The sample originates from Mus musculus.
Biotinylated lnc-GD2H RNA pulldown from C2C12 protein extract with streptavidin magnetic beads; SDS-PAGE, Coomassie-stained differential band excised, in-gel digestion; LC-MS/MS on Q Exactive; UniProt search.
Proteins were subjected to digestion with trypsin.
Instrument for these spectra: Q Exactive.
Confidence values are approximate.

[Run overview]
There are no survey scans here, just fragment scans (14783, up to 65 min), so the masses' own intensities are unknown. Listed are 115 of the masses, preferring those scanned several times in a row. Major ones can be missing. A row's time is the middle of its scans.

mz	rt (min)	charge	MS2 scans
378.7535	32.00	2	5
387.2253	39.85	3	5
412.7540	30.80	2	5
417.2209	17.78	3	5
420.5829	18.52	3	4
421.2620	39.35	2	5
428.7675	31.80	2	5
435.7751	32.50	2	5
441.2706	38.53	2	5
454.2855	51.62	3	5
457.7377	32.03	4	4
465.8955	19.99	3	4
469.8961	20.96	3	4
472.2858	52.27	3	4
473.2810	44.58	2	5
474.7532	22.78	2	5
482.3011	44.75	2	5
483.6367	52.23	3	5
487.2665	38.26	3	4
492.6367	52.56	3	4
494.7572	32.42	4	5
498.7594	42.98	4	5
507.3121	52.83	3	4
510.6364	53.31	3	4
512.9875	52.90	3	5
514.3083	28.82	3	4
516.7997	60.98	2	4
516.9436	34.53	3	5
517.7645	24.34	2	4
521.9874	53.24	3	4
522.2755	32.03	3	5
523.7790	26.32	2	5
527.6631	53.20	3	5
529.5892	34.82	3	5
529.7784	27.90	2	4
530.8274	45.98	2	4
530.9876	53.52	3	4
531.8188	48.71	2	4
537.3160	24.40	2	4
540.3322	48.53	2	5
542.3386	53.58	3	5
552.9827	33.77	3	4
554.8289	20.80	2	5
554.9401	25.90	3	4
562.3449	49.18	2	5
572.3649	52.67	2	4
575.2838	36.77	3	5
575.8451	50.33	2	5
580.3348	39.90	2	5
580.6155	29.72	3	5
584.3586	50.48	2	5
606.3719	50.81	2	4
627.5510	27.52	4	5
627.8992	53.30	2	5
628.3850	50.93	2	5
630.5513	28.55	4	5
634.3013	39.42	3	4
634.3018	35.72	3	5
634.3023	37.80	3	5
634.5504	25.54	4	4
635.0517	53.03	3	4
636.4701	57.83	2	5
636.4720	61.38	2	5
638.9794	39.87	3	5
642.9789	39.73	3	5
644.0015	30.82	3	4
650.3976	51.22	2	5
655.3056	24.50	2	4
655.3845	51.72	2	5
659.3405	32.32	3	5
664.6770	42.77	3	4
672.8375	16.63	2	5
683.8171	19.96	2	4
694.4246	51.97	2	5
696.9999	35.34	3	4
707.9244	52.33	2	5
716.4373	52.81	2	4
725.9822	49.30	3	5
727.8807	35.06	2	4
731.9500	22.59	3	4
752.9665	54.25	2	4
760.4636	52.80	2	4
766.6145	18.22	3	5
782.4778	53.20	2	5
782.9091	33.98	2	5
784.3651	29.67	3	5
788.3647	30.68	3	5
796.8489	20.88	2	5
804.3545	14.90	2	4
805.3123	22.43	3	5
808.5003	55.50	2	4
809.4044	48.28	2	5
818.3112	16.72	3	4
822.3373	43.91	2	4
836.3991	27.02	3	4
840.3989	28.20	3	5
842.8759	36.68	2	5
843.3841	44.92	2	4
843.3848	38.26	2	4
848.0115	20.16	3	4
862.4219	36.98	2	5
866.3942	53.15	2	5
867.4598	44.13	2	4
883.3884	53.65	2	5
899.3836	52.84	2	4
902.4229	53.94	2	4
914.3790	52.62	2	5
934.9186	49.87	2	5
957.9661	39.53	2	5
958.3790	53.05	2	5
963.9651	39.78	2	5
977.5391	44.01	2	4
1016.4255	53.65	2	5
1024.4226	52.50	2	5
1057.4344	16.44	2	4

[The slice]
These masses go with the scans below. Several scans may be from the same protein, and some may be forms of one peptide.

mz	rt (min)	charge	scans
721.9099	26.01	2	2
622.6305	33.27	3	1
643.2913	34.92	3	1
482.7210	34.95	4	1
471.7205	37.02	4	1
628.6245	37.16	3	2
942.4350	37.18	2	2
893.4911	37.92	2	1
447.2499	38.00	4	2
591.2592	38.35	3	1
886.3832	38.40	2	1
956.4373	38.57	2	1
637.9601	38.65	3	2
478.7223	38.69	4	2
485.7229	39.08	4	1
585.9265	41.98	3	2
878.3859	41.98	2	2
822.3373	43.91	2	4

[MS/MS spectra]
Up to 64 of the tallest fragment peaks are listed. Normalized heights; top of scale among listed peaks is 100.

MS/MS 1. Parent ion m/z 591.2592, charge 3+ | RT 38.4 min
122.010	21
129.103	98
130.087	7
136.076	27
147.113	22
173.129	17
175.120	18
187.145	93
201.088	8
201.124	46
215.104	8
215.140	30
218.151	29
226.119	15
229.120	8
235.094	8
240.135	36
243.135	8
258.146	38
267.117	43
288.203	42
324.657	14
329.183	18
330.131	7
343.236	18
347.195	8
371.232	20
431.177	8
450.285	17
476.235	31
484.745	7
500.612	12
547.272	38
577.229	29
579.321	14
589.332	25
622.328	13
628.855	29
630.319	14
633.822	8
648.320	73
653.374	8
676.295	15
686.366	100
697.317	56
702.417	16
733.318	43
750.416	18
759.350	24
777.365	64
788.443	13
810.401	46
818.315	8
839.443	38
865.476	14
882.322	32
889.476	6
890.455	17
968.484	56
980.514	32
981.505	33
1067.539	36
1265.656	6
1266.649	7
Candidate: KM(+15.99)EDGVGC(+45.99)LETAEEAK [99%]
Identified fragments:
m/z 129.103: y(1)-18
m/z 648.320: y(6)
m/z 777.365: y(7)
m/z 201.124: y(2)-17
m/z 733.318: b(7)
m/z 547.272: y(5)
m/z 882.322: b(8)
m/z 476.235: y(4)
m/z 577.229: b(5)
m/z 218.151: y(2)
m/z 759.350: y(7)-18
m/z 147.113: y(1)
m/z 329.183: y(3)-18
m/z 890.455: y(8)
m/z 676.295: b(6)
m/z 630.319: y(6)-18
m/z 347.195: y(3)
m/z 818.315: b(8)-64
m/z 431.177: int ETAE
m/z 130.087: y(1)-17
m/z 330.131: int AEE
Probable co-eluting peptide: ISGLIYEETR (2+, m/z 590.82): y(1) 175.120, b(3) 258.146, b(4) 371.232, y(5) 697.317, y(6) 810.401, y(9) 1067.539

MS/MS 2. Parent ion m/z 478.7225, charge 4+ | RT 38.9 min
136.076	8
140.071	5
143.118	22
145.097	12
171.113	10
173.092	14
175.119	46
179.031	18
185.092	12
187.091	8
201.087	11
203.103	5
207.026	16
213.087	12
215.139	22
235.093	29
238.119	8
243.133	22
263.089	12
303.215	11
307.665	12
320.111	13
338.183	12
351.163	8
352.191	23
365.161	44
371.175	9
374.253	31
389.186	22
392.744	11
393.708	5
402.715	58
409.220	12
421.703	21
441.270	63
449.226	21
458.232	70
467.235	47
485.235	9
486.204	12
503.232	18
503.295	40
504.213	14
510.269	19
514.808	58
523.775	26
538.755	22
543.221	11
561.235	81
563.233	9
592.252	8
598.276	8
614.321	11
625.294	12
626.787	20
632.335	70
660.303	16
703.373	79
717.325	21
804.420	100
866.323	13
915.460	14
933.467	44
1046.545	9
Candidate: KMEDGVGC(+45.99)LETAEEAKR [99%]
Identified fragments:
m/z 804.420: y(7)
m/z 561.235: b(5)
m/z 703.373: y(6)
m/z 632.335: y(5)
m/z 458.232: y(8)-18^2
m/z 402.715: y(7)^2
m/z 467.235: y(8)^2
m/z 175.119: y(1)
m/z 933.467: y(8)
m/z 503.295: y(4)
m/z 374.253: y(3)
m/z 235.093: int C(+45.99)L-28
m/z 523.775: y(9)^2
m/z 352.191: y(6)^2
m/z 215.139: int LE-28
m/z 243.133: int LE
m/z 389.186: b(3)
m/z 717.325: b(7)
m/z 626.787: y(11)^2
m/z 179.031: int GC(+45.99)-28
m/z 207.026: int GC(+45.99)
m/z 660.303: b(6)
m/z 915.460: y(8)-18
m/z 173.092: int TA
m/z 504.213: b(4)
m/z 320.111: int GC(+45.99)L
m/z 866.323: b(8)
m/z 145.097: int TA-28
m/z 486.204: b(4)-18
m/z 263.089: int C(+45.99)L
m/z 307.665: y(5)-18^2
m/z 543.221: b(5)-18
m/z 614.321: y(5)-18
m/z 201.087: int AE
m/z 303.215: y(2)
m/z 1046.545: y(9)
m/z 371.175: b(3)-18
m/z 598.276: y(10)^2
m/z 393.708: y(7)-18^2
Probable co-eluting peptide: HEMPPHIYAITDTAYR (4+, m/z 479.49): y(2) 338.183, y(3) 409.220, y(4) 510.269, b(5) 592.252, y(5) 625.294

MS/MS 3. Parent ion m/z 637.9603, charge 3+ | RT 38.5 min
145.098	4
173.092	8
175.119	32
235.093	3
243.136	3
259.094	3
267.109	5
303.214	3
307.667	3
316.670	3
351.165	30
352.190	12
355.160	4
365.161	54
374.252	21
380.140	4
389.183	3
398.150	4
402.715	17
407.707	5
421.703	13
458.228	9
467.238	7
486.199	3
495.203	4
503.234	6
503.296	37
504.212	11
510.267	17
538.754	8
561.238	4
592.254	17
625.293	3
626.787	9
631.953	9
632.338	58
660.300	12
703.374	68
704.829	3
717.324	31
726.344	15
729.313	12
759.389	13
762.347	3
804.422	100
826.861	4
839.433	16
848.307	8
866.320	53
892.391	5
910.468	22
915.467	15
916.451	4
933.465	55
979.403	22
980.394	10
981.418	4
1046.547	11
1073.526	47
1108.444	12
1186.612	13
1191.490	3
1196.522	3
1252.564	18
Same neutral mass as scan 2, at another charge and at about the same time. Shared peaks include that scan's y(6), y(6)^2, y(7), y(7)^2, y(8), y(8)^2, y(9) and y(11)^2.
Candidate: KMEDGVGC(+45.99)LETAEEAKR [99%]
Identified fragments:
m/z 804.422: y(7)
m/z 703.374: y(6)
m/z 632.338: y(5)
m/z 933.465: y(8)
m/z 866.320: b(8)
m/z 503.296: y(4)
m/z 175.119: y(1)
m/z 717.324: b(7)
m/z 979.403: b(9)
m/z 374.252: y(3)
m/z 1252.564: y(11)
m/z 402.715: y(7)^2
m/z 915.467: y(8)-18
m/z 352.190: y(6)^2
m/z 1108.444: b(10)
m/z 660.300: b(6)
m/z 1046.547: y(9)
m/z 504.212: b(4)
m/z 458.228: y(8)-18^2
m/z 631.953: parent-18^3
m/z 626.787: y(11)^2
m/z 173.092: int TA
m/z 848.307: b(8)-18
m/z 467.238: y(8)^2
m/z 892.391: y(16)^2
m/z 826.861: y(15)^2
m/z 561.238: b(5)
m/z 145.098: int TA-28
m/z 303.214: y(2)
m/z 704.829: y(13)^2
m/z 1191.490: b(11)-18
m/z 307.667: y(5)-18^2
m/z 762.347: y(14)^2
m/z 389.183: b(3)
m/z 486.199: b(4)-18
m/z 243.136: int LE
m/z 316.670: y(5)^2
m/z 259.094: int EE

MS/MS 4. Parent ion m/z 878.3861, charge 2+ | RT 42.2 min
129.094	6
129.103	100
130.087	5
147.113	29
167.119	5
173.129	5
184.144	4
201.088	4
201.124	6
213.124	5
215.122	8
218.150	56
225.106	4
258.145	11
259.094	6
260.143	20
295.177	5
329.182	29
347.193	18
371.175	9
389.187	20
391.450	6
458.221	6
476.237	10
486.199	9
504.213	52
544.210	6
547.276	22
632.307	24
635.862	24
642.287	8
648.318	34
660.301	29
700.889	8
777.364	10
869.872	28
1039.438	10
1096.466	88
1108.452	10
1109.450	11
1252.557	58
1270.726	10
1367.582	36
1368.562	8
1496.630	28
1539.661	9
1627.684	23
Relative to scan 1, the neutral mass is about 16.00 Da lighter. The peaks in common include scan 1's y(1), y(2), y(3), y(4), y(5), y(6) and y(7). Moved by the same mass: scan 1's b(6) to 660.301.
Candidate: KMEDGVGC(+45.99)LETAEEAK [99%]
Identified fragments:
m/z 129.103: y(1)-18
m/z 1096.466: y(10)
m/z 1252.557: y(12)
m/z 218.150: y(2)
m/z 504.213: b(4)
m/z 1367.582: y(13)
m/z 648.318: y(6)
m/z 147.113: y(1)
m/z 660.301: b(6)
m/z 329.182: y(3)-18
m/z 1496.630: y(14)
m/z 869.872: parent-17^2
m/z 632.307: a(6)
m/z 547.276: y(5)
m/z 260.143: b(2)
m/z 389.187: b(3)
m/z 347.193: y(3)
m/z 1109.450: b(10) 13C
m/z 476.237: y(4)
m/z 777.364: y(7)
m/z 1108.452: b(10)
m/z 1039.438: y(9)
m/z 486.199: b(4)-18
m/z 371.175: b(3)-18
m/z 642.287: b(6)-18
m/z 458.221: y(4)-18
m/z 544.210: b(5)-17
m/z 201.124: y(2)-17
m/z 259.094: int EE
m/z 130.087: y(1)-17
m/z 201.088: int AE

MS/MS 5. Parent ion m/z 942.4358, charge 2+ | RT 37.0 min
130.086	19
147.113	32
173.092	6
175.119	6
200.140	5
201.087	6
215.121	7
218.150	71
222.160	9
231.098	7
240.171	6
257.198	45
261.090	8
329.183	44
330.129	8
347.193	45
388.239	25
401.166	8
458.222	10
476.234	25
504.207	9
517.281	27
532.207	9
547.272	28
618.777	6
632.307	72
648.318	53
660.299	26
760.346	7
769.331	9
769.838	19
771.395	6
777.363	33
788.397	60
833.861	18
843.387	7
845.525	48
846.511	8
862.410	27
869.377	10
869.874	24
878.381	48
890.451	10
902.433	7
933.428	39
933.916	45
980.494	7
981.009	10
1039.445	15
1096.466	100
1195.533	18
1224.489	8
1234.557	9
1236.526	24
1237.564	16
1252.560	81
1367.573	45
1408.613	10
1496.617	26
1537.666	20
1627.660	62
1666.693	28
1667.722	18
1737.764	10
Against scan 4, this peptide measures about 128.10 Da heavier. Shared peaks include that scan's y(5), y(6), y(7), y(9), y(10), y(12), y(13) and y(14). Moved by the same mass: that scan's b(2) to 388.239 (b(3) here), b(3) to 517.281 (b(4) here), b(4) to 632.307 (b(5) here), b(6) to 788.397 (b(7) here), b(10) to 1236.526 (b(11) here).
Candidate: KKMEDGVGC(+45.99)LETAEEAK [99%]
Identified fragments:
m/z 1096.466: y(10)
m/z 1252.560: y(12)
m/z 632.307: b(5)
m/z 218.150: y(2)
m/z 1627.660: y(15)
m/z 788.397: b(7)
m/z 648.318: y(6)
m/z 878.381: y(16)^2
m/z 257.198: b(2)
m/z 1367.573: y(13)
m/z 933.916: parent-17^2
m/z 347.193: y(3)
m/z 329.183: y(3)-18
m/z 933.428: parent-18^2
m/z 777.363: y(7)
m/z 147.113: y(1)
m/z 1666.693: b(15)
m/z 547.272: y(5)
m/z 517.281: b(4)
m/z 660.299: b(12)-18^2
m/z 1496.617: y(14)
m/z 476.234: y(4)
m/z 388.239: b(3)
m/z 1236.526: b(11)
m/z 869.874: y(16)-17^2
m/z 1537.666: b(14)
m/z 130.086: y(1)-17
m/z 833.861: b(15)^2
m/z 1195.533: y(11)
m/z 1039.445: y(9)
m/z 458.222: y(4)-18
m/z 1408.613: b(13)
m/z 890.451: y(8)
m/z 1737.764: b(16)
m/z 869.377: b(16)^2
m/z 1234.557: y(12)-18
m/z 769.331: b(14)^2
m/z 261.090: int ME
m/z 401.166: int EDGV
m/z 330.129: int AEE
m/z 760.346: y(7)-17
m/z 231.098: int ET
m/z 240.171: b(2)-17
m/z 618.777: b(11)^2
m/z 173.092: int TA
m/z 201.087: int AE
m/z 200.140: y(2)-18

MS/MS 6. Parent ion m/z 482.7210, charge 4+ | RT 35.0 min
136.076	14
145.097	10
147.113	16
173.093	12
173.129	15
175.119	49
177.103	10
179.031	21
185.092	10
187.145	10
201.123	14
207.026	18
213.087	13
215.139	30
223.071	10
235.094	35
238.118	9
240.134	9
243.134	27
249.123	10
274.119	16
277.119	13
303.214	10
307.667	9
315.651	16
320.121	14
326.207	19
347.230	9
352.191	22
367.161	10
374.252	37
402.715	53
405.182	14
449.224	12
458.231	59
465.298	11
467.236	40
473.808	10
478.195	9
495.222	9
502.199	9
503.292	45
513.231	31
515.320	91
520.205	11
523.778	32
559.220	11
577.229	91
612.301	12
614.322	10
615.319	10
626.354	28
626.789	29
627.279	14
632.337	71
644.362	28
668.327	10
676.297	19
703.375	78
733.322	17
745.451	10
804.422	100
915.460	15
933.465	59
Against scan 2, the neutral mass is about 15.99 Da heavier. Shared peaks include that scan's y(6), y(6)^2, y(7), y(7)^2, y(8), y(8)^2, y(9)^2 and y(11)^2. Shifted by that mass: scan 2's b(3) to 405.182, b(4) to 520.205, b(5) to 577.229, b(6) to 676.297, b(7) to 733.322.
Candidate: KM(+15.99)EDGVGC(+45.99)LETAEEAKR [99%]
Identified fragments:
m/z 804.422: y(7)
m/z 577.229: b(5)
m/z 703.375: y(6)
m/z 632.337: y(5)
m/z 933.465: y(8)
m/z 458.231: y(8)-18^2
m/z 402.715: y(7)^2
m/z 175.119: y(1)
m/z 503.292: y(4)
m/z 467.236: y(8)^2
m/z 374.252: y(3)
m/z 523.778: y(9)^2
m/z 513.231: b(5)-64
m/z 215.139: int LE-28
m/z 626.789: y(11)^2
m/z 243.134: int LE
m/z 352.191: y(6)^2
m/z 179.031: int GC(+45.99)-28
m/z 676.297: b(6)
m/z 207.026: int GC(+45.99)
m/z 733.322: b(7)
m/z 915.460: y(8)-18
m/z 405.182: b(3)
m/z 173.093: int TA
m/z 612.301: b(6)-64
m/z 520.205: b(4)
m/z 559.220: b(5)-18
m/z 145.097: int TA-28
m/z 367.161: b(7)^2
m/z 614.322: y(5)-18
m/z 303.214: y(2)
m/z 502.199: b(4)-18
m/z 307.667: y(5)-18^2

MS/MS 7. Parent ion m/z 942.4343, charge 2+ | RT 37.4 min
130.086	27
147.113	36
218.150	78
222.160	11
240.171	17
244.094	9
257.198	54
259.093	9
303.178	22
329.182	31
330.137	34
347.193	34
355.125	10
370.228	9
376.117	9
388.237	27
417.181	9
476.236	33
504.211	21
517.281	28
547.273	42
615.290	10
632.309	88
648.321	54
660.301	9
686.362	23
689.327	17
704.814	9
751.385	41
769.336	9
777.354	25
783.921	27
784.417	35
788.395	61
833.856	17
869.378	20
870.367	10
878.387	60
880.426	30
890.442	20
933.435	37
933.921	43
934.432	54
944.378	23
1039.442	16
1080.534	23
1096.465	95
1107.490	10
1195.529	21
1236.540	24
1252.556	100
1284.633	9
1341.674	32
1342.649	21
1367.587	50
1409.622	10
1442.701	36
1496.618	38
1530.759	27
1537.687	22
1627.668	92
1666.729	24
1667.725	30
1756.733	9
The same precursor as scan 5 and at about the same time. Recurring here: scan 5's y(9), y(10), y(11), y(12), y(13), y(14), y(15) and y(16)^2.
Candidate: KKMEDGVGC(+45.99)LETAEEAK [99%]
Identified fragments:
m/z 1252.556: y(12)
m/z 1096.465: y(10)
m/z 1627.668: y(15)
m/z 632.309: b(5)
m/z 218.150: y(2)
m/z 788.395: b(7)
m/z 878.387: y(16)^2
m/z 257.198: b(2)
m/z 648.321: y(6)
m/z 1367.587: y(13)
m/z 933.921: parent-17^2
m/z 547.273: y(5)
m/z 1496.618: y(14)
m/z 933.435: parent-18^2
m/z 147.113: y(1)
m/z 347.193: y(3)
m/z 476.236: y(4)
m/z 329.182: y(3)-18
m/z 1667.725: b(15) 13C
m/z 517.281: b(4)
m/z 388.237: b(3)
m/z 130.086: y(1)-17
m/z 777.354: y(7)
m/z 1666.729: b(15)
m/z 1236.540: b(11)
m/z 1537.687: b(14)
m/z 504.211: int KMED
m/z 1195.529: y(11)
m/z 869.378: b(16)^2
m/z 890.442: y(8)
m/z 689.327: b(6)
m/z 833.856: b(15)^2
m/z 240.171: b(2)-17
m/z 1039.442: y(9)
m/z 1107.490: b(10)
m/z 615.290: b(5)-17
m/z 376.117: int MED
m/z 769.336: b(14)^2
m/z 259.093: int EE
m/z 660.301: b(12)-18^2
m/z 704.814: b(13)^2
m/z 370.228: b(3)-18

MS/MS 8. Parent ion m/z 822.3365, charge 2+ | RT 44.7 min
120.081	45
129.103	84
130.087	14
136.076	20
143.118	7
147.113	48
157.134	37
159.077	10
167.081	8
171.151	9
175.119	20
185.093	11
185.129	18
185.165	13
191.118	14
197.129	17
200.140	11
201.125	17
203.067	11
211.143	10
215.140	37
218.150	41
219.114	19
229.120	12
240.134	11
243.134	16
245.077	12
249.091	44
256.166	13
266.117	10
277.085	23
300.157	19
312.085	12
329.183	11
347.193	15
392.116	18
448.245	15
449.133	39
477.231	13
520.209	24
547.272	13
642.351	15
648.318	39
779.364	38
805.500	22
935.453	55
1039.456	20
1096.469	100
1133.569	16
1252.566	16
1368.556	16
Against scan 1, this peptide measures about 128.10 Da lighter. Recurring here: that scan's y(1), y(2), y(3), y(5) and y(6). Moved by the same mass: that scan's b(5) to 449.133 (b(4) here).
Candidate: M(+15.99)EDGVGC(+45.99)LETAEEAK [99%]
Identified fragments:
m/z 1096.469: y(10)
m/z 129.103: y(1)-18
m/z 147.113: y(1)
m/z 249.091: a(2)
m/z 218.150: y(2)
m/z 449.133: b(4)
m/z 648.318: y(6)
m/z 277.085: b(2)
m/z 1039.456: y(9)
m/z 392.116: b(3)
m/z 201.125: y(2)-17
m/z 1252.566: y(12)
m/z 347.193: y(3)
m/z 130.087: y(1)-17
m/z 547.272: y(5)
m/z 329.183: y(3)-18
m/z 200.140: y(2)-18

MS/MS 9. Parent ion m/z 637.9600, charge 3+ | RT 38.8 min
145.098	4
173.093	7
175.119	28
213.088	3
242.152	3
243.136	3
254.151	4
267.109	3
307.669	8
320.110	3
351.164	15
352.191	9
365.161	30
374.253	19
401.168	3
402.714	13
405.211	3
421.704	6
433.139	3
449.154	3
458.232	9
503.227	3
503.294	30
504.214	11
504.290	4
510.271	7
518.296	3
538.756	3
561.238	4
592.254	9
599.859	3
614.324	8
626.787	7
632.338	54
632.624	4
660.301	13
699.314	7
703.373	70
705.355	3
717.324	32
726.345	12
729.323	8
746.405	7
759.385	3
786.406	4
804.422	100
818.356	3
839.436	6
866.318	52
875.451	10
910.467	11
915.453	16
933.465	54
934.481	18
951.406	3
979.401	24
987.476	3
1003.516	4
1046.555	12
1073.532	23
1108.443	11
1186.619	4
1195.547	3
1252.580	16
The same precursor as scan 3 and at about the same time. Recurring here: scan 3's y(6), y(6)^2, y(7), y(7)^2, y(8), y(9), y(11) and y(11)^2.
Candidate: KMEDGVGC(+45.99)LETAEEAKR [99%]
Identified fragments:
m/z 804.422: y(7)
m/z 703.373: y(6)
m/z 933.465: y(8)
m/z 632.338: y(5)
m/z 866.318: b(8)
m/z 717.324: b(7)
m/z 503.294: y(4)
m/z 175.119: y(1)
m/z 979.401: b(9)
m/z 374.253: y(3)
m/z 915.453: y(8)-18
m/z 1252.580: y(11)
m/z 402.714: y(7)^2
m/z 660.301: b(6)
m/z 1046.555: y(9)
m/z 504.214: b(4)
m/z 1108.443: b(10)
m/z 352.191: y(6)^2
m/z 458.232: y(8)-18^2
m/z 307.669: y(5)-18^2
m/z 614.324: y(5)-18
m/z 173.093: int TA
m/z 699.314: b(7)-18
m/z 626.787: y(11)^2
m/z 561.238: b(5)
m/z 786.406: y(7)-18
m/z 145.098: int TA-28
m/z 951.406: a(9)
m/z 243.136: int LE
m/z 320.110: int GC(+45.99)L
m/z 433.139: int MEDG
m/z 818.356: y(15)-17^2
m/z 401.168: int EDGV
m/z 1195.547: y(10)
m/z 449.154: int GC(+45.99)LE

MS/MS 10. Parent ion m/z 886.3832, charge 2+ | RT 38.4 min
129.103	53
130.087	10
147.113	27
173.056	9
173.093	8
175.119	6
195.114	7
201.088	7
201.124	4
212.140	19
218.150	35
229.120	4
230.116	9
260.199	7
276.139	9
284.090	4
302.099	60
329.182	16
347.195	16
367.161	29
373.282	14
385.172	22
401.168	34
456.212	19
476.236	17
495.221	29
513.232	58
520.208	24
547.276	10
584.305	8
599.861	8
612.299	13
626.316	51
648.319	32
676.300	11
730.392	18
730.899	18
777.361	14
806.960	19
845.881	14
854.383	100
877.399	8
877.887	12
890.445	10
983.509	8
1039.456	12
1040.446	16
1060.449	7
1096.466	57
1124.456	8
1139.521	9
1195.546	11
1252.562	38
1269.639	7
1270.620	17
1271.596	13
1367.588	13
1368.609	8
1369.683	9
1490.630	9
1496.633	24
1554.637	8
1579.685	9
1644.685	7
The same neutral mass as scan 1, at another charge and at about the same time. Recurring here: scan 1's y(1), y(2), y(3), y(4), y(5), y(6), y(7) and y(8).
Candidate: KM(+15.99)EDGVGC(+45.99)LETAEEAK [99%]
Identified fragments:
m/z 854.383: parent-64^2
m/z 302.099: int EDG
m/z 513.232: b(5)-64
m/z 1096.466: y(10)
m/z 129.103: y(1)-18
m/z 1252.562: y(12)
m/z 218.150: y(2)
m/z 401.168: int EDGV
m/z 648.319: y(6)
m/z 147.113: y(1)
m/z 1496.633: y(14)
m/z 520.208: b(4)
m/z 212.140: b(2)-64
m/z 456.212: b(4)-64
m/z 476.236: y(4)
m/z 329.182: y(3)-18
m/z 347.195: y(3)
m/z 777.361: y(7)
m/z 1367.588: y(13)
m/z 612.299: b(6)-64
m/z 1039.456: y(9)
m/z 676.300: b(6)
m/z 1195.546: y(11)
m/z 547.276: y(5)
m/z 890.445: y(8)
m/z 130.087: y(1)-17
m/z 276.139: b(2)
m/z 1490.630: b(14)-64
m/z 1554.637: b(14)
m/z 1124.456: b(10)
m/z 1060.449: b(10)-64
m/z 284.090: int EDG-18
m/z 201.124: y(2)-17

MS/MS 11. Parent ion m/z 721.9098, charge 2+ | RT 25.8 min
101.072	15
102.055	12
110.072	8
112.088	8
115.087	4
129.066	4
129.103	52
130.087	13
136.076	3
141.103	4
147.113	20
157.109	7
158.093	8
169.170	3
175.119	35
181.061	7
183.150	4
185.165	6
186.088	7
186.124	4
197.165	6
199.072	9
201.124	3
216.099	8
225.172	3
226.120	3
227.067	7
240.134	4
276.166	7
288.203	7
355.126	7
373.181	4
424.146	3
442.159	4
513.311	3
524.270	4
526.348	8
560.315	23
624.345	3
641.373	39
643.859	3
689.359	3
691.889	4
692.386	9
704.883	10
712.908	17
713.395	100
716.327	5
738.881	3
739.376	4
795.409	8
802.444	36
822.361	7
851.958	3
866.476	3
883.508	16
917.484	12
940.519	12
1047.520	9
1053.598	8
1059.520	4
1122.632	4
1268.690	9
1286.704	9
Candidate: RLQKDLEGLSQR [99%]
Identified fragments:
m/z 713.395: parent-17^2
m/z 641.373: b(5)
m/z 802.444: y(7)
m/z 175.119: y(1)
m/z 560.315: y(5)
m/z 712.908: parent-18^2
m/z 883.508: b(7)
m/z 101.072: Imm-Q
m/z 917.484: y(8)
m/z 102.055: Imm-E
m/z 940.519: b(8)
m/z 1268.690: b(11)
m/z 1286.704: y(11)
m/z 526.348: b(4)
m/z 112.088: Imm-R-17
m/z 158.093: y(1)-17
m/z 216.099: int SQ
m/z 1053.598: b(9)
m/z 157.109: y(1)-18
m/z 373.181: y(3)-17
m/z 1122.632: b(10)-18
m/z 624.345: b(5)-17
m/z 201.124: int LS
m/z 689.359: y(6)
m/z 866.476: b(7)-17
m/z 643.859: y(11)^2

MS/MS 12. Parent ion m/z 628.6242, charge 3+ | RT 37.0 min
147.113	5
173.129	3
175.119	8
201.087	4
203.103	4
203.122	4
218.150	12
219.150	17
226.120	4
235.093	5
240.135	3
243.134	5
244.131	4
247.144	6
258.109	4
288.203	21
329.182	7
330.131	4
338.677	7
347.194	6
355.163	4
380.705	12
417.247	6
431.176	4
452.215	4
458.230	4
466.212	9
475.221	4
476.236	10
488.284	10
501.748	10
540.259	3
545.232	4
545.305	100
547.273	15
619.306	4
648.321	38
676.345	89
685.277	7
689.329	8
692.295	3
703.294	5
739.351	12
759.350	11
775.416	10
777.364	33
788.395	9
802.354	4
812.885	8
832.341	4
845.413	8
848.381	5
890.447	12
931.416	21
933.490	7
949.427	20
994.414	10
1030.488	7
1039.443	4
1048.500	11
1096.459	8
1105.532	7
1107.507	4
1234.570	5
The same neutral mass as scan 7, in a different charge state and at about the same time. The peaks in common include scan 7's y(3), y(4), y(5), y(6), y(7), y(8), y(9) and y(10).
Candidate: KKMEDGVGC(+45.99)LETAEEAK [99%]
Identified fragments:
m/z 648.321: y(6)
m/z 777.364: y(7)
m/z 547.273: y(5)
m/z 218.150: y(2)
m/z 890.447: y(8)
m/z 759.350: y(7)-18
m/z 994.414: b(9)
m/z 476.236: y(4)
m/z 788.395: b(7)
m/z 845.413: b(8)
m/z 1096.459: y(10)
m/z 689.329: b(6)
m/z 329.182: y(3)-18
m/z 347.194: y(3)
m/z 147.113: y(1)
m/z 330.131: int AEE
m/z 431.176: int ETAE
m/z 1039.443: y(9)
m/z 458.230: y(4)-18
m/z 1107.507: b(10)

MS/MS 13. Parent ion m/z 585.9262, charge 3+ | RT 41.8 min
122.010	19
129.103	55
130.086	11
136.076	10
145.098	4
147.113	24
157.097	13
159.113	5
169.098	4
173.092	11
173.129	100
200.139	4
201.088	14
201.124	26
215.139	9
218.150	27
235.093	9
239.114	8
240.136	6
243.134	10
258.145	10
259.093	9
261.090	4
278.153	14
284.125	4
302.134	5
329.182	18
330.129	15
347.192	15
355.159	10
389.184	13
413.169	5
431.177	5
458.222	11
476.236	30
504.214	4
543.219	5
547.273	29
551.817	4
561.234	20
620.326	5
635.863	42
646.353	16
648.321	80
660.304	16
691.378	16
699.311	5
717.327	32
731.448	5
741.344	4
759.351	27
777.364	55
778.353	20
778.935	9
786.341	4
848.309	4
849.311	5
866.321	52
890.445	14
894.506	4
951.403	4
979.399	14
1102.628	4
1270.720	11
The same neutral mass as scan 4, in a different charge state and at about the same time. Shared peaks include that scan's b(6), y(1), y(2), y(3), y(4), y(5), y(6) and y(7).
Candidate: KMEDGVGC(+45.99)LETAEEAK [98%]
Identified fragments:
m/z 648.321: y(6)
m/z 129.103: y(1)-18
m/z 777.364: y(7)
m/z 866.321: b(8)
m/z 717.327: b(7)
m/z 476.236: y(4)
m/z 547.273: y(5)
m/z 759.351: y(7)-18
m/z 218.150: y(2)
m/z 201.124: y(2)-17
m/z 147.113: y(1)
m/z 561.234: b(5)
m/z 329.182: y(3)-18
m/z 660.304: b(6)
m/z 347.192: y(3)
m/z 330.129: int AEE
m/z 201.088: int AE
m/z 979.399: b(9)
m/z 890.445: y(8)
m/z 389.184: b(3)
m/z 157.097: int GV
m/z 130.086: y(1)-17
m/z 458.222: y(4)-18
m/z 173.092: int TA
m/z 243.134: int LE
m/z 259.093: int EE
m/z 215.139: int LE-28
m/z 699.311: b(7)-18
m/z 302.134: int ETA
m/z 543.219: b(5)-18
m/z 431.177: int ETAE
m/z 848.309: b(8)-18
m/z 261.090: int ME
m/z 145.098: int TA-28
m/z 284.125: int ETA-18
m/z 504.214: b(4)
m/z 200.139: y(2)-18

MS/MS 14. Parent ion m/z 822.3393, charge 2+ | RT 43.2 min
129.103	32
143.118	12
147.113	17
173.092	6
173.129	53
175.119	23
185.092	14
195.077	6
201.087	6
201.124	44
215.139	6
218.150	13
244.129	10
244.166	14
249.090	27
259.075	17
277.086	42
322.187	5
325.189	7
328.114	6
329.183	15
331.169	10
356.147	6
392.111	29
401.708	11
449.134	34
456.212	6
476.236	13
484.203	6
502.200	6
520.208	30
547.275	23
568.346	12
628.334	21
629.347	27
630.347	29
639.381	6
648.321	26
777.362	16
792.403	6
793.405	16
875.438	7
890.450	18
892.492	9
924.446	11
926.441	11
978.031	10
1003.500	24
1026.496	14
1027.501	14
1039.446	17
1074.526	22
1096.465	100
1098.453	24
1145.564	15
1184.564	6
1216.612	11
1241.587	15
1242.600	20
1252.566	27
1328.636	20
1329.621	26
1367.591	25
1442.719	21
The same precursor as scan 8. Shared peaks include scan 8's b(4), y(1), y(2), y(5), y(6), y(9), y(10) and y(12).
Candidate: M(+15.99)EDGVGC(+45.99)LETAEEAK [99%]
Identified fragments:
m/z 1096.465: y(10)
m/z 201.124: y(2)-17
m/z 277.086: b(2)
m/z 449.134: b(4)
m/z 129.103: y(1)-18
m/z 392.111: b(3)
m/z 1252.566: y(12)
m/z 249.090: a(2)
m/z 648.321: y(6)
m/z 1367.591: y(13)
m/z 547.275: y(5)
m/z 890.450: y(8)
m/z 147.113: y(1)
m/z 1039.446: y(9)
m/z 259.075: b(2)-18
m/z 777.362: y(7)
m/z 329.183: y(3)-18
m/z 476.236: y(4)
m/z 218.150: y(2)
m/z 173.092: int TA
m/z 484.203: b(5)-64
m/z 201.087: int AE
m/z 328.114: b(3)-64

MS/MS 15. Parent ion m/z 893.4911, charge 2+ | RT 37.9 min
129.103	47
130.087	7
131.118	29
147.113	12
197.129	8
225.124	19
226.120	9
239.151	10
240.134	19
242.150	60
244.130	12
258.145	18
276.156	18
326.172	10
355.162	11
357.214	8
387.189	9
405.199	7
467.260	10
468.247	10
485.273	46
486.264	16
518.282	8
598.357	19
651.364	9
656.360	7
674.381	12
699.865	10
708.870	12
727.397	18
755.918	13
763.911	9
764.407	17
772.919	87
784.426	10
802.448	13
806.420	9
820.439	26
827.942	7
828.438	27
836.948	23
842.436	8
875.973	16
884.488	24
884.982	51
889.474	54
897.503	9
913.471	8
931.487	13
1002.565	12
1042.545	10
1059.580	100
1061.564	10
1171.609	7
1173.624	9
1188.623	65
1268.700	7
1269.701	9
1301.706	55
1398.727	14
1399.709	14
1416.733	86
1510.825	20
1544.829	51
Candidate: LQKDLEGLSQRLEEK [99%]
Identified fragments:
m/z 1059.580: y(9)
m/z 772.919: y(13)^2
m/z 1416.733: y(12)
m/z 1188.623: y(10)
m/z 242.150: b(2)
m/z 1301.706: y(11)
m/z 889.474: y(7)
m/z 884.982: parent-17^2
m/z 1544.829: y(13)
m/z 129.103: y(1)-18
m/z 485.273: b(4)
m/z 828.438: y(14)-17^2
m/z 820.439: b(14)^2
m/z 884.488: parent-18^2
m/z 836.948: y(14)^2
m/z 1510.825: b(13)
m/z 225.124: b(2)-17
m/z 598.357: b(5)
m/z 727.397: b(6)
m/z 258.145: y(2)-18
m/z 276.156: y(2)
m/z 764.407: y(13)-17^2
m/z 1398.727: y(12)-18
m/z 1399.709: y(12)-17
m/z 755.918: b(13)^2
m/z 802.448: y(6)
m/z 1002.565: y(8)
m/z 674.381: y(5)
m/z 147.113: y(1)
m/z 708.870: y(12)^2
m/z 244.130: int KD
m/z 467.260: b(4)-18
m/z 1042.545: y(9)-17
m/z 699.865: y(12)-18^2
m/z 784.426: b(7)
m/z 468.247: b(4)-17
m/z 387.189: y(3)-18
m/z 897.503: b(8)
m/z 763.911: y(13)-18^2
m/z 1269.701: b(11) 13C
m/z 518.282: y(4)
m/z 357.214: int KDL
m/z 1268.700: b(11)
m/z 130.087: y(1)-17
m/z 827.942: y(14)-18^2
m/z 405.199: y(3)

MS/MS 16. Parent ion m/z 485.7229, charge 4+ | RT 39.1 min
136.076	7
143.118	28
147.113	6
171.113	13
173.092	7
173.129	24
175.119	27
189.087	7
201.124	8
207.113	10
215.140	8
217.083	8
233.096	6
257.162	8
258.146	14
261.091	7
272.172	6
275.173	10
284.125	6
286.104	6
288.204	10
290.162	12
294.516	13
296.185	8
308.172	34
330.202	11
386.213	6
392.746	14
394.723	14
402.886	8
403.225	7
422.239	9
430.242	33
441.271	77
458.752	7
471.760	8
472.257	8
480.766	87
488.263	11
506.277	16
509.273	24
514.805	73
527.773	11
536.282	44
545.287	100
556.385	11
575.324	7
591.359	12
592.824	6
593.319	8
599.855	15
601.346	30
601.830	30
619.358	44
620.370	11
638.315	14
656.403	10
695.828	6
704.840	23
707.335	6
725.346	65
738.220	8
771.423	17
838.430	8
Candidate: MEDGVGC(+45.99)LETAEEAKRR [99%]
Identified fragments:
m/z 545.287: y(9)^2
m/z 480.766: y(8)^2
m/z 536.282: y(9)-18^2
m/z 430.242: y(7)^2
m/z 601.830: y(10)^2
m/z 175.119: y(1)
m/z 704.840: y(12)^2
m/z 394.723: y(6)^2
m/z 330.202: y(5)^2
m/z 472.257: y(8)-17^2
m/z 593.319: y(10)-17^2
m/z 738.220: b(7)
m/z 471.760: y(8)-18^2
m/z 261.091: b(2)
m/z 233.096: a(2)
m/z 386.213: y(6)-17^2
m/z 695.828: y(12)-18^2
m/z 592.824: y(10)-18^2

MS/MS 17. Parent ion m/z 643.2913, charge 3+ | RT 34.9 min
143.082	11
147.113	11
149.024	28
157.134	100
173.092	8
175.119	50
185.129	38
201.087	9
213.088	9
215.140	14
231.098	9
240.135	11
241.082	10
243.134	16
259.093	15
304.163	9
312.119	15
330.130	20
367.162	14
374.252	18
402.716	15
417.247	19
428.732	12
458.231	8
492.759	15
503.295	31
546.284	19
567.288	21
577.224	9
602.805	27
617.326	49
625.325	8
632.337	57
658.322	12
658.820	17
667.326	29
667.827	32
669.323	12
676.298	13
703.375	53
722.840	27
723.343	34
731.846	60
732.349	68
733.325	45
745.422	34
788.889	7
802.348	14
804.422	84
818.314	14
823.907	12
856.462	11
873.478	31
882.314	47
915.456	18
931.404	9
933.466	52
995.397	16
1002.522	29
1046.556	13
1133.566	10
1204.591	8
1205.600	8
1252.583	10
Same neutral mass as scan 6, at another charge and at about the same time. Shared peaks include scan 6's y(1), y(3), y(4), y(5), y(6), y(7), y(7)^2 and y(8).
Candidate: KM(+15.99)EDGVGC(+45.99)LETAEEAKR [99%]
Identified fragments:
m/z 804.422: y(7)
m/z 632.337: y(5)
m/z 703.375: y(6)
m/z 933.466: y(8)
m/z 175.119: y(1)
m/z 882.314: b(8)
m/z 733.325: b(7)
m/z 503.295: y(4)
m/z 330.130: int AEE
m/z 374.252: y(3)
m/z 915.456: y(8)-18
m/z 995.397: b(9)
m/z 402.716: y(7)^2
m/z 312.119: int AEE-18
m/z 818.314: b(8)-64
m/z 367.162: b(7)^2
m/z 676.298: b(6)
m/z 1046.556: y(9)
m/z 669.323: b(7)-64
m/z 577.224: b(5)
m/z 931.404: b(9)-64
m/z 458.231: y(8)-18^2

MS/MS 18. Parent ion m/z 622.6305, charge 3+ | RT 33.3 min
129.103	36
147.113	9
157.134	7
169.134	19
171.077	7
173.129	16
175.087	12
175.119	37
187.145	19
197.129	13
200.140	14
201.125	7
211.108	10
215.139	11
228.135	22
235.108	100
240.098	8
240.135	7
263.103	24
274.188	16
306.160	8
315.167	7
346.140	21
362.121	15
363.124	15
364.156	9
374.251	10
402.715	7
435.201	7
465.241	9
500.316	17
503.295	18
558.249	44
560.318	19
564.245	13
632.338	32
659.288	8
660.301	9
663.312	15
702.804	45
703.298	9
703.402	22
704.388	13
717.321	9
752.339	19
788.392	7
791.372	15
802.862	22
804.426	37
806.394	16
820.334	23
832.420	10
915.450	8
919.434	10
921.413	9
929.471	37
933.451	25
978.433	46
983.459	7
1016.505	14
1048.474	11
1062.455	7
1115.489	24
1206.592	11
Compared with scan 9, the neutral mass is about 45.99 Da lighter. Recurring here: that scan's b(6), b(7), y(1), y(3), y(4), y(5), y(7) and y(7)^2. Moved by the same mass: that scan's b(8) to 820.334, b(10) to 1062.455, y(11) to 1206.592.
Candidate: KMEDGVGCLETAEEAKR [99%]
Identified fragments:
m/z 804.426: y(7)
m/z 175.119: y(1)
m/z 632.338: y(5)
m/z 820.334: b(8)
m/z 503.295: y(4)
m/z 1206.592: y(11)
m/z 374.251: y(3)
m/z 660.301: b(6)
m/z 717.321: b(7)
m/z 915.450: y(8)-18
m/z 1062.455: b(10)
m/z 402.715: y(7)^2

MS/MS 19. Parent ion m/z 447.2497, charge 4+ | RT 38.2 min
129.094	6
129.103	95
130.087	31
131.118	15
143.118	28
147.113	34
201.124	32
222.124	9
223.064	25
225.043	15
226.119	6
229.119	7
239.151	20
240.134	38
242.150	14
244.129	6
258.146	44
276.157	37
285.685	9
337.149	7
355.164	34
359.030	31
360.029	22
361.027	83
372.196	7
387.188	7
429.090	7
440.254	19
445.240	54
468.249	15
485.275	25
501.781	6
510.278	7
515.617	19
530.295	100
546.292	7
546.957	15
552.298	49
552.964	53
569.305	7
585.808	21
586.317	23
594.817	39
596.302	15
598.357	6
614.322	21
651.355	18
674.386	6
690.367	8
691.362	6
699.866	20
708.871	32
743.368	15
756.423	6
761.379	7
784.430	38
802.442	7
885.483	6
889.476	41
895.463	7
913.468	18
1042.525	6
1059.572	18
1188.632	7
Same neutral mass as scan 15, at another charge and at about the same time. Shared peaks include that scan's y(1), y(2), y(5), y(6), y(7), y(9), y(10) and y(12)^2.
Candidate: LQKDLEGLSQRLEEK [99%]
Identified fragments:
m/z 530.295: y(9)^2
m/z 129.103: y(1)-18
m/z 445.240: y(7)^2
m/z 258.146: y(2)-18
m/z 889.476: y(7)
m/z 594.817: y(10)^2
m/z 784.430: b(7)
m/z 276.157: y(2)
m/z 147.113: y(1)
m/z 708.871: y(12)^2
m/z 201.124: int LS
m/z 130.087: y(1)-17
m/z 485.275: b(4)
m/z 585.808: y(10)-18^2
m/z 699.866: y(12)-18^2
m/z 440.254: b(8)-18^2
m/z 515.617: y(13)^3
m/z 1059.572: y(9)
m/z 651.355: y(11)^2
m/z 468.249: b(4)-17
m/z 242.150: b(2)
m/z 387.188: y(3)-18
m/z 1188.632: y(10)
m/z 802.442: y(6)
m/z 229.119: int DL
m/z 674.386: y(5)
m/z 756.423: a(7)
m/z 598.357: b(5)
m/z 244.129: int KD
m/z 501.781: y(8)^2

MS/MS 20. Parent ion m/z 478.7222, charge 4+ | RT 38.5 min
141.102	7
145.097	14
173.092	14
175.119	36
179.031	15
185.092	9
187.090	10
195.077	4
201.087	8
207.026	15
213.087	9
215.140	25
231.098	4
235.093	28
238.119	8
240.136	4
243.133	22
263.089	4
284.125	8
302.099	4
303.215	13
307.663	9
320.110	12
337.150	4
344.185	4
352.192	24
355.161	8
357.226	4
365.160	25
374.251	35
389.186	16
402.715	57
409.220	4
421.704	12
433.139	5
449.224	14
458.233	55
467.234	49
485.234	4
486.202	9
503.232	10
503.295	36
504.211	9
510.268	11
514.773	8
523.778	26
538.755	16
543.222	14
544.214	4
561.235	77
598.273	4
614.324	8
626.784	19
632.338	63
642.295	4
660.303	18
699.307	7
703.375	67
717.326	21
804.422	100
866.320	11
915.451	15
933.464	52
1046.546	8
The same neutral mass as scan 3, at another charge and at about the same time. Recurring here: that scan's y(6), y(6)^2, y(7), y(7)^2, y(8), y(8)^2, y(9) and y(11)^2.
Candidate: KMEDGVGC(+45.99)LETAEEAKR [99%]
Identified fragments:
m/z 804.422: y(7)
m/z 561.235: b(5)
m/z 703.375: y(6)
m/z 632.338: y(5)
m/z 402.715: y(7)^2
m/z 458.233: y(8)-18^2
m/z 933.464: y(8)
m/z 467.234: y(8)^2
m/z 175.119: y(1)
m/z 503.295: y(4)
m/z 374.251: y(3)
m/z 235.093: int C(+45.99)L-28
m/z 523.778: y(9)^2
m/z 215.140: int LE-28
m/z 352.192: y(6)^2
m/z 243.133: int LE
m/z 717.326: b(7)
m/z 626.784: y(11)^2
m/z 660.303: b(6)
m/z 389.186: b(3)
m/z 207.026: int GC(+45.99)
m/z 179.031: int GC(+45.99)-28
m/z 915.451: y(8)-18
m/z 173.092: int TA
m/z 543.222: b(5)-18
m/z 145.097: int TA-28
m/z 303.215: y(2)
m/z 320.110: int GC(+45.99)L
m/z 866.320: b(8)
m/z 307.663: y(5)-18^2
m/z 213.087: int ET-18
m/z 504.211: b(4)
m/z 486.202: b(4)-18
m/z 614.324: y(5)-18
m/z 1046.546: y(9)
m/z 201.087: int AE
m/z 514.773: y(9)-18^2
m/z 699.307: b(7)-18
m/z 433.139: int MEDG
m/z 598.273: y(10)^2
m/z 642.295: b(6)-18
m/z 357.226: y(3)-17
m/z 544.214: b(5)-17
m/z 263.089: int C(+45.99)L
m/z 302.099: int EDG
m/z 231.098: int ET

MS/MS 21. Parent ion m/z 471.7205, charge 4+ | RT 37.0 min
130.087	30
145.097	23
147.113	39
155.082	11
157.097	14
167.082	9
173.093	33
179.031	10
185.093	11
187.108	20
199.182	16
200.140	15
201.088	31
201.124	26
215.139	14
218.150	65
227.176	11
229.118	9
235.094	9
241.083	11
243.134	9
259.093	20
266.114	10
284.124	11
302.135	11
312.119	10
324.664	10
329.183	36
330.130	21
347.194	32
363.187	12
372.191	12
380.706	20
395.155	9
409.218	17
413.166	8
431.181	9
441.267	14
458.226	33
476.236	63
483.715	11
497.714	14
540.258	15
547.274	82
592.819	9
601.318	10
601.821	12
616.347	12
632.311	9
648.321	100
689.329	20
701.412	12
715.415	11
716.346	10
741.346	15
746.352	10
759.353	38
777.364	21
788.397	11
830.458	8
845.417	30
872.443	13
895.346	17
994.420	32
Same neutral mass as scan 7, in a different charge state and at about the same time. Recurring here: that scan's b(7), y(1), y(2), y(3), y(4), y(5), y(6) and y(7).
Candidate: KKMEDGVGC(+45.99)LETAEEAK [99%]
Identified fragments:
m/z 648.321: y(6)
m/z 547.274: y(5)
m/z 218.150: y(2)
m/z 476.236: y(4)
m/z 147.113: y(1)
m/z 759.353: y(7)-18
m/z 329.183: y(3)-18
m/z 173.093: int TA
m/z 458.226: y(4)-18
m/z 347.194: y(3)
m/z 994.420: b(9)
m/z 201.088: int AE
m/z 130.087: b(3)^3
m/z 845.417: b(8)
m/z 201.124: y(2)-17
m/z 145.097: int TA-28
m/z 777.364: y(7)
m/z 330.130: int AEE
m/z 259.093: int EE
m/z 689.329: b(6)
m/z 200.140: y(2)-18
m/z 497.714: b(9)^2
m/z 215.139: int LE-28
m/z 157.097: int GV
m/z 872.443: y(8)-18
m/z 788.397: b(7)
m/z 284.124: int ETA-18
m/z 241.083: int EE-18
m/z 155.082: int TA-18
m/z 302.135: int ETA
m/z 324.664: y(6)^2
m/z 312.119: int AEE-18
m/z 243.134: int LE
m/z 431.181: int ETAE
m/z 632.311: b(5)

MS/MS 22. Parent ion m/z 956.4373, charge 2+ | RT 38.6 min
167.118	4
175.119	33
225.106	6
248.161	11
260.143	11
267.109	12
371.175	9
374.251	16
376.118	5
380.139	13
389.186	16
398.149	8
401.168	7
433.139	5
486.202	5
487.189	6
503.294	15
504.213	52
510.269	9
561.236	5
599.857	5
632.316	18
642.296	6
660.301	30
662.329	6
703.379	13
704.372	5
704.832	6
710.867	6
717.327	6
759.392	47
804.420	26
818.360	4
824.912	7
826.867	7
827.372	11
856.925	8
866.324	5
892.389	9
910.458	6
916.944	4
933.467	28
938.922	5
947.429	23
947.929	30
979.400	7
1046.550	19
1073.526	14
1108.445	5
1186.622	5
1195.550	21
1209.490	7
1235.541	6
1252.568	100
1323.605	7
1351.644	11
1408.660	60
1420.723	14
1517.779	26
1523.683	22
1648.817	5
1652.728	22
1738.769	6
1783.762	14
Same neutral mass as scan 20, at another charge and at about the same time. Shared peaks include that scan's b(8), y(1), y(3), y(4), y(6), y(7), y(8) and y(9).
Candidate: KMEDGVGC(+45.99)LETAEEAKR [99%]
Identified fragments:
m/z 1252.568: y(11)
m/z 1408.660: y(13)
m/z 504.213: b(4)
m/z 175.119: y(1)
m/z 660.301: b(6)
m/z 947.929: parent-17^2
m/z 933.467: y(8)
m/z 804.420: y(7)
m/z 947.429: parent-18^2
m/z 1523.683: y(14)
m/z 1652.728: y(15)
m/z 1195.550: y(10)
m/z 1046.550: y(9)
m/z 374.251: y(3)
m/z 389.186: b(3)
m/z 503.294: y(4)
m/z 1783.762: y(16)
m/z 703.379: y(6)
m/z 260.143: b(2)
m/z 1351.644: y(12)
m/z 827.372: y(15)^2 13C
m/z 371.175: b(3)-18
m/z 892.389: y(16)^2
m/z 1209.490: b(11)
m/z 401.168: int EDGV
m/z 826.867: y(15)^2
m/z 979.400: b(9)
m/z 487.189: b(4)-17
m/z 1235.541: y(11)-17
m/z 717.327: b(7)
m/z 704.832: y(13)^2
m/z 642.296: b(6)-18
m/z 376.118: int MED
m/z 433.139: int MEDG
m/z 561.236: b(5)
m/z 1108.445: b(10)
m/z 486.202: b(4)-18
m/z 866.324: b(8)
m/z 818.360: y(15)-17^2

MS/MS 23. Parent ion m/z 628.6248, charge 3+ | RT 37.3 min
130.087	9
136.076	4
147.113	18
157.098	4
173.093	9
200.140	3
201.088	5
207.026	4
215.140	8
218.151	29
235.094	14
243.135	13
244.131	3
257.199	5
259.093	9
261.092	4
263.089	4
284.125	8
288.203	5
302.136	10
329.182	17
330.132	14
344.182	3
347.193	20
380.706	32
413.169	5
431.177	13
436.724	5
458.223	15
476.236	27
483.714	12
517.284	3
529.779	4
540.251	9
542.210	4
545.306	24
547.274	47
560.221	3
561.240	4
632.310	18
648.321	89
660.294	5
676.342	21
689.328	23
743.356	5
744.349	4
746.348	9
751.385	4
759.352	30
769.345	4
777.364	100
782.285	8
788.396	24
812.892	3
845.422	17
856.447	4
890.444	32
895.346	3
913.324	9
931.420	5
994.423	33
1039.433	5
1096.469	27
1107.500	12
The same neutral mass as scan 21, at another charge and at about the same time. The peaks in common include scan 21's b(9), y(1), y(2), y(3), y(4), y(5), y(6) and y(7).
Candidate: KKMEDGVGC(+45.99)LETAEEAK [99%]
Identified fragments:
m/z 777.364: y(7)
m/z 648.321: y(6)
m/z 547.274: y(5)
m/z 994.423: b(9)
m/z 890.444: y(8)
m/z 759.352: y(7)-18
m/z 218.151: y(2)
m/z 476.236: y(4)
m/z 1096.469: y(10)
m/z 788.396: b(7)
m/z 689.328: b(6)
m/z 347.193: y(3)
m/z 147.113: y(1)
m/z 632.310: b(5)
m/z 329.182: y(3)-18
m/z 845.422: b(8)
m/z 458.223: y(4)-18
m/z 330.132: int AEE
m/z 235.094: int C(+45.99)L-28
m/z 243.135: int LE
m/z 431.177: int ETAE
m/z 1107.500: b(10)
m/z 302.136: int ETA
m/z 173.093: int TA
m/z 130.087: y(1)-17
m/z 259.093: int EE
m/z 284.125: int ETA-18
m/z 215.140: int LE-28
m/z 257.199: b(2)
m/z 201.088: int AE
m/z 1039.433: y(9)
m/z 436.724: y(8)-18^2
m/z 660.294: b(12)-18^2
m/z 157.098: int GV
m/z 769.345: b(14)^2
m/z 261.092: int ME
m/z 263.089: int C(+45.99)L
m/z 207.026: int GC(+45.99)
m/z 517.284: b(4)
m/z 200.140: y(2)-18
m/z 344.182: int LET

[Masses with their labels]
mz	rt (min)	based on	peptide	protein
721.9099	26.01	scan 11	RLQKDLEGLSQR	Myh9
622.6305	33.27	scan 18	KMEDGVGCLETAEEAKR	Myh9
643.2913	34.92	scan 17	KM(+15.99)EDGVGC(+45.99)LETAEEAKR	Myh9
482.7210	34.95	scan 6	KM(+15.99)EDGVGC(+45.99)LETAEEAKR	Myh9
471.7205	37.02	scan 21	KKMEDGVGC(+45.99)LETAEEAK	Myh9
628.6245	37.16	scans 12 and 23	KKMEDGVGC(+45.99)LETAEEAK	Myh9
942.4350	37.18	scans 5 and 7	KKMEDGVGC(+45.99)LETAEEAK	Myh9
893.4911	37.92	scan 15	LQKDLEGLSQRLEEK	Myh9
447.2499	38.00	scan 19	LQKDLEGLSQRLEEK	Myh9
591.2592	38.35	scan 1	KM(+15.99)EDGVGC(+45.99)LETAEEAK	Myh9
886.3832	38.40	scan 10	KM(+15.99)EDGVGC(+45.99)LETAEEAK	Myh9
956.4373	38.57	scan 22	KMEDGVGC(+45.99)LETAEEAKR	Myh9
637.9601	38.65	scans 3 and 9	KMEDGVGC(+45.99)LETAEEAKR	Myh9
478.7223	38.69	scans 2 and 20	KMEDGVGC(+45.99)LETAEEAKR	Myh9
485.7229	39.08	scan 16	MEDGVGC(+45.99)LETAEEAKRR	Myh9
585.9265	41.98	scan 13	KMEDGVGC(+45.99)LETAEEAK	Myh9
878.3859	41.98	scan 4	KMEDGVGC(+45.99)LETAEEAK	Myh9
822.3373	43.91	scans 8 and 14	M(+15.99)EDGVGC(+45.99)LETAEEAK	Myh9

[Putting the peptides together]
- Scans 1, 2, 3, 4, 5, 6, 7, 8, 9, 10, 11, 12, 13, 14, 15, 16, 17, 18, 19, 20, 21, 22 and 23: 7 peptides of Myosin-9 (Myh9, Q8VDD5). These scans cover residues 1371-1404 of its 1960 residues.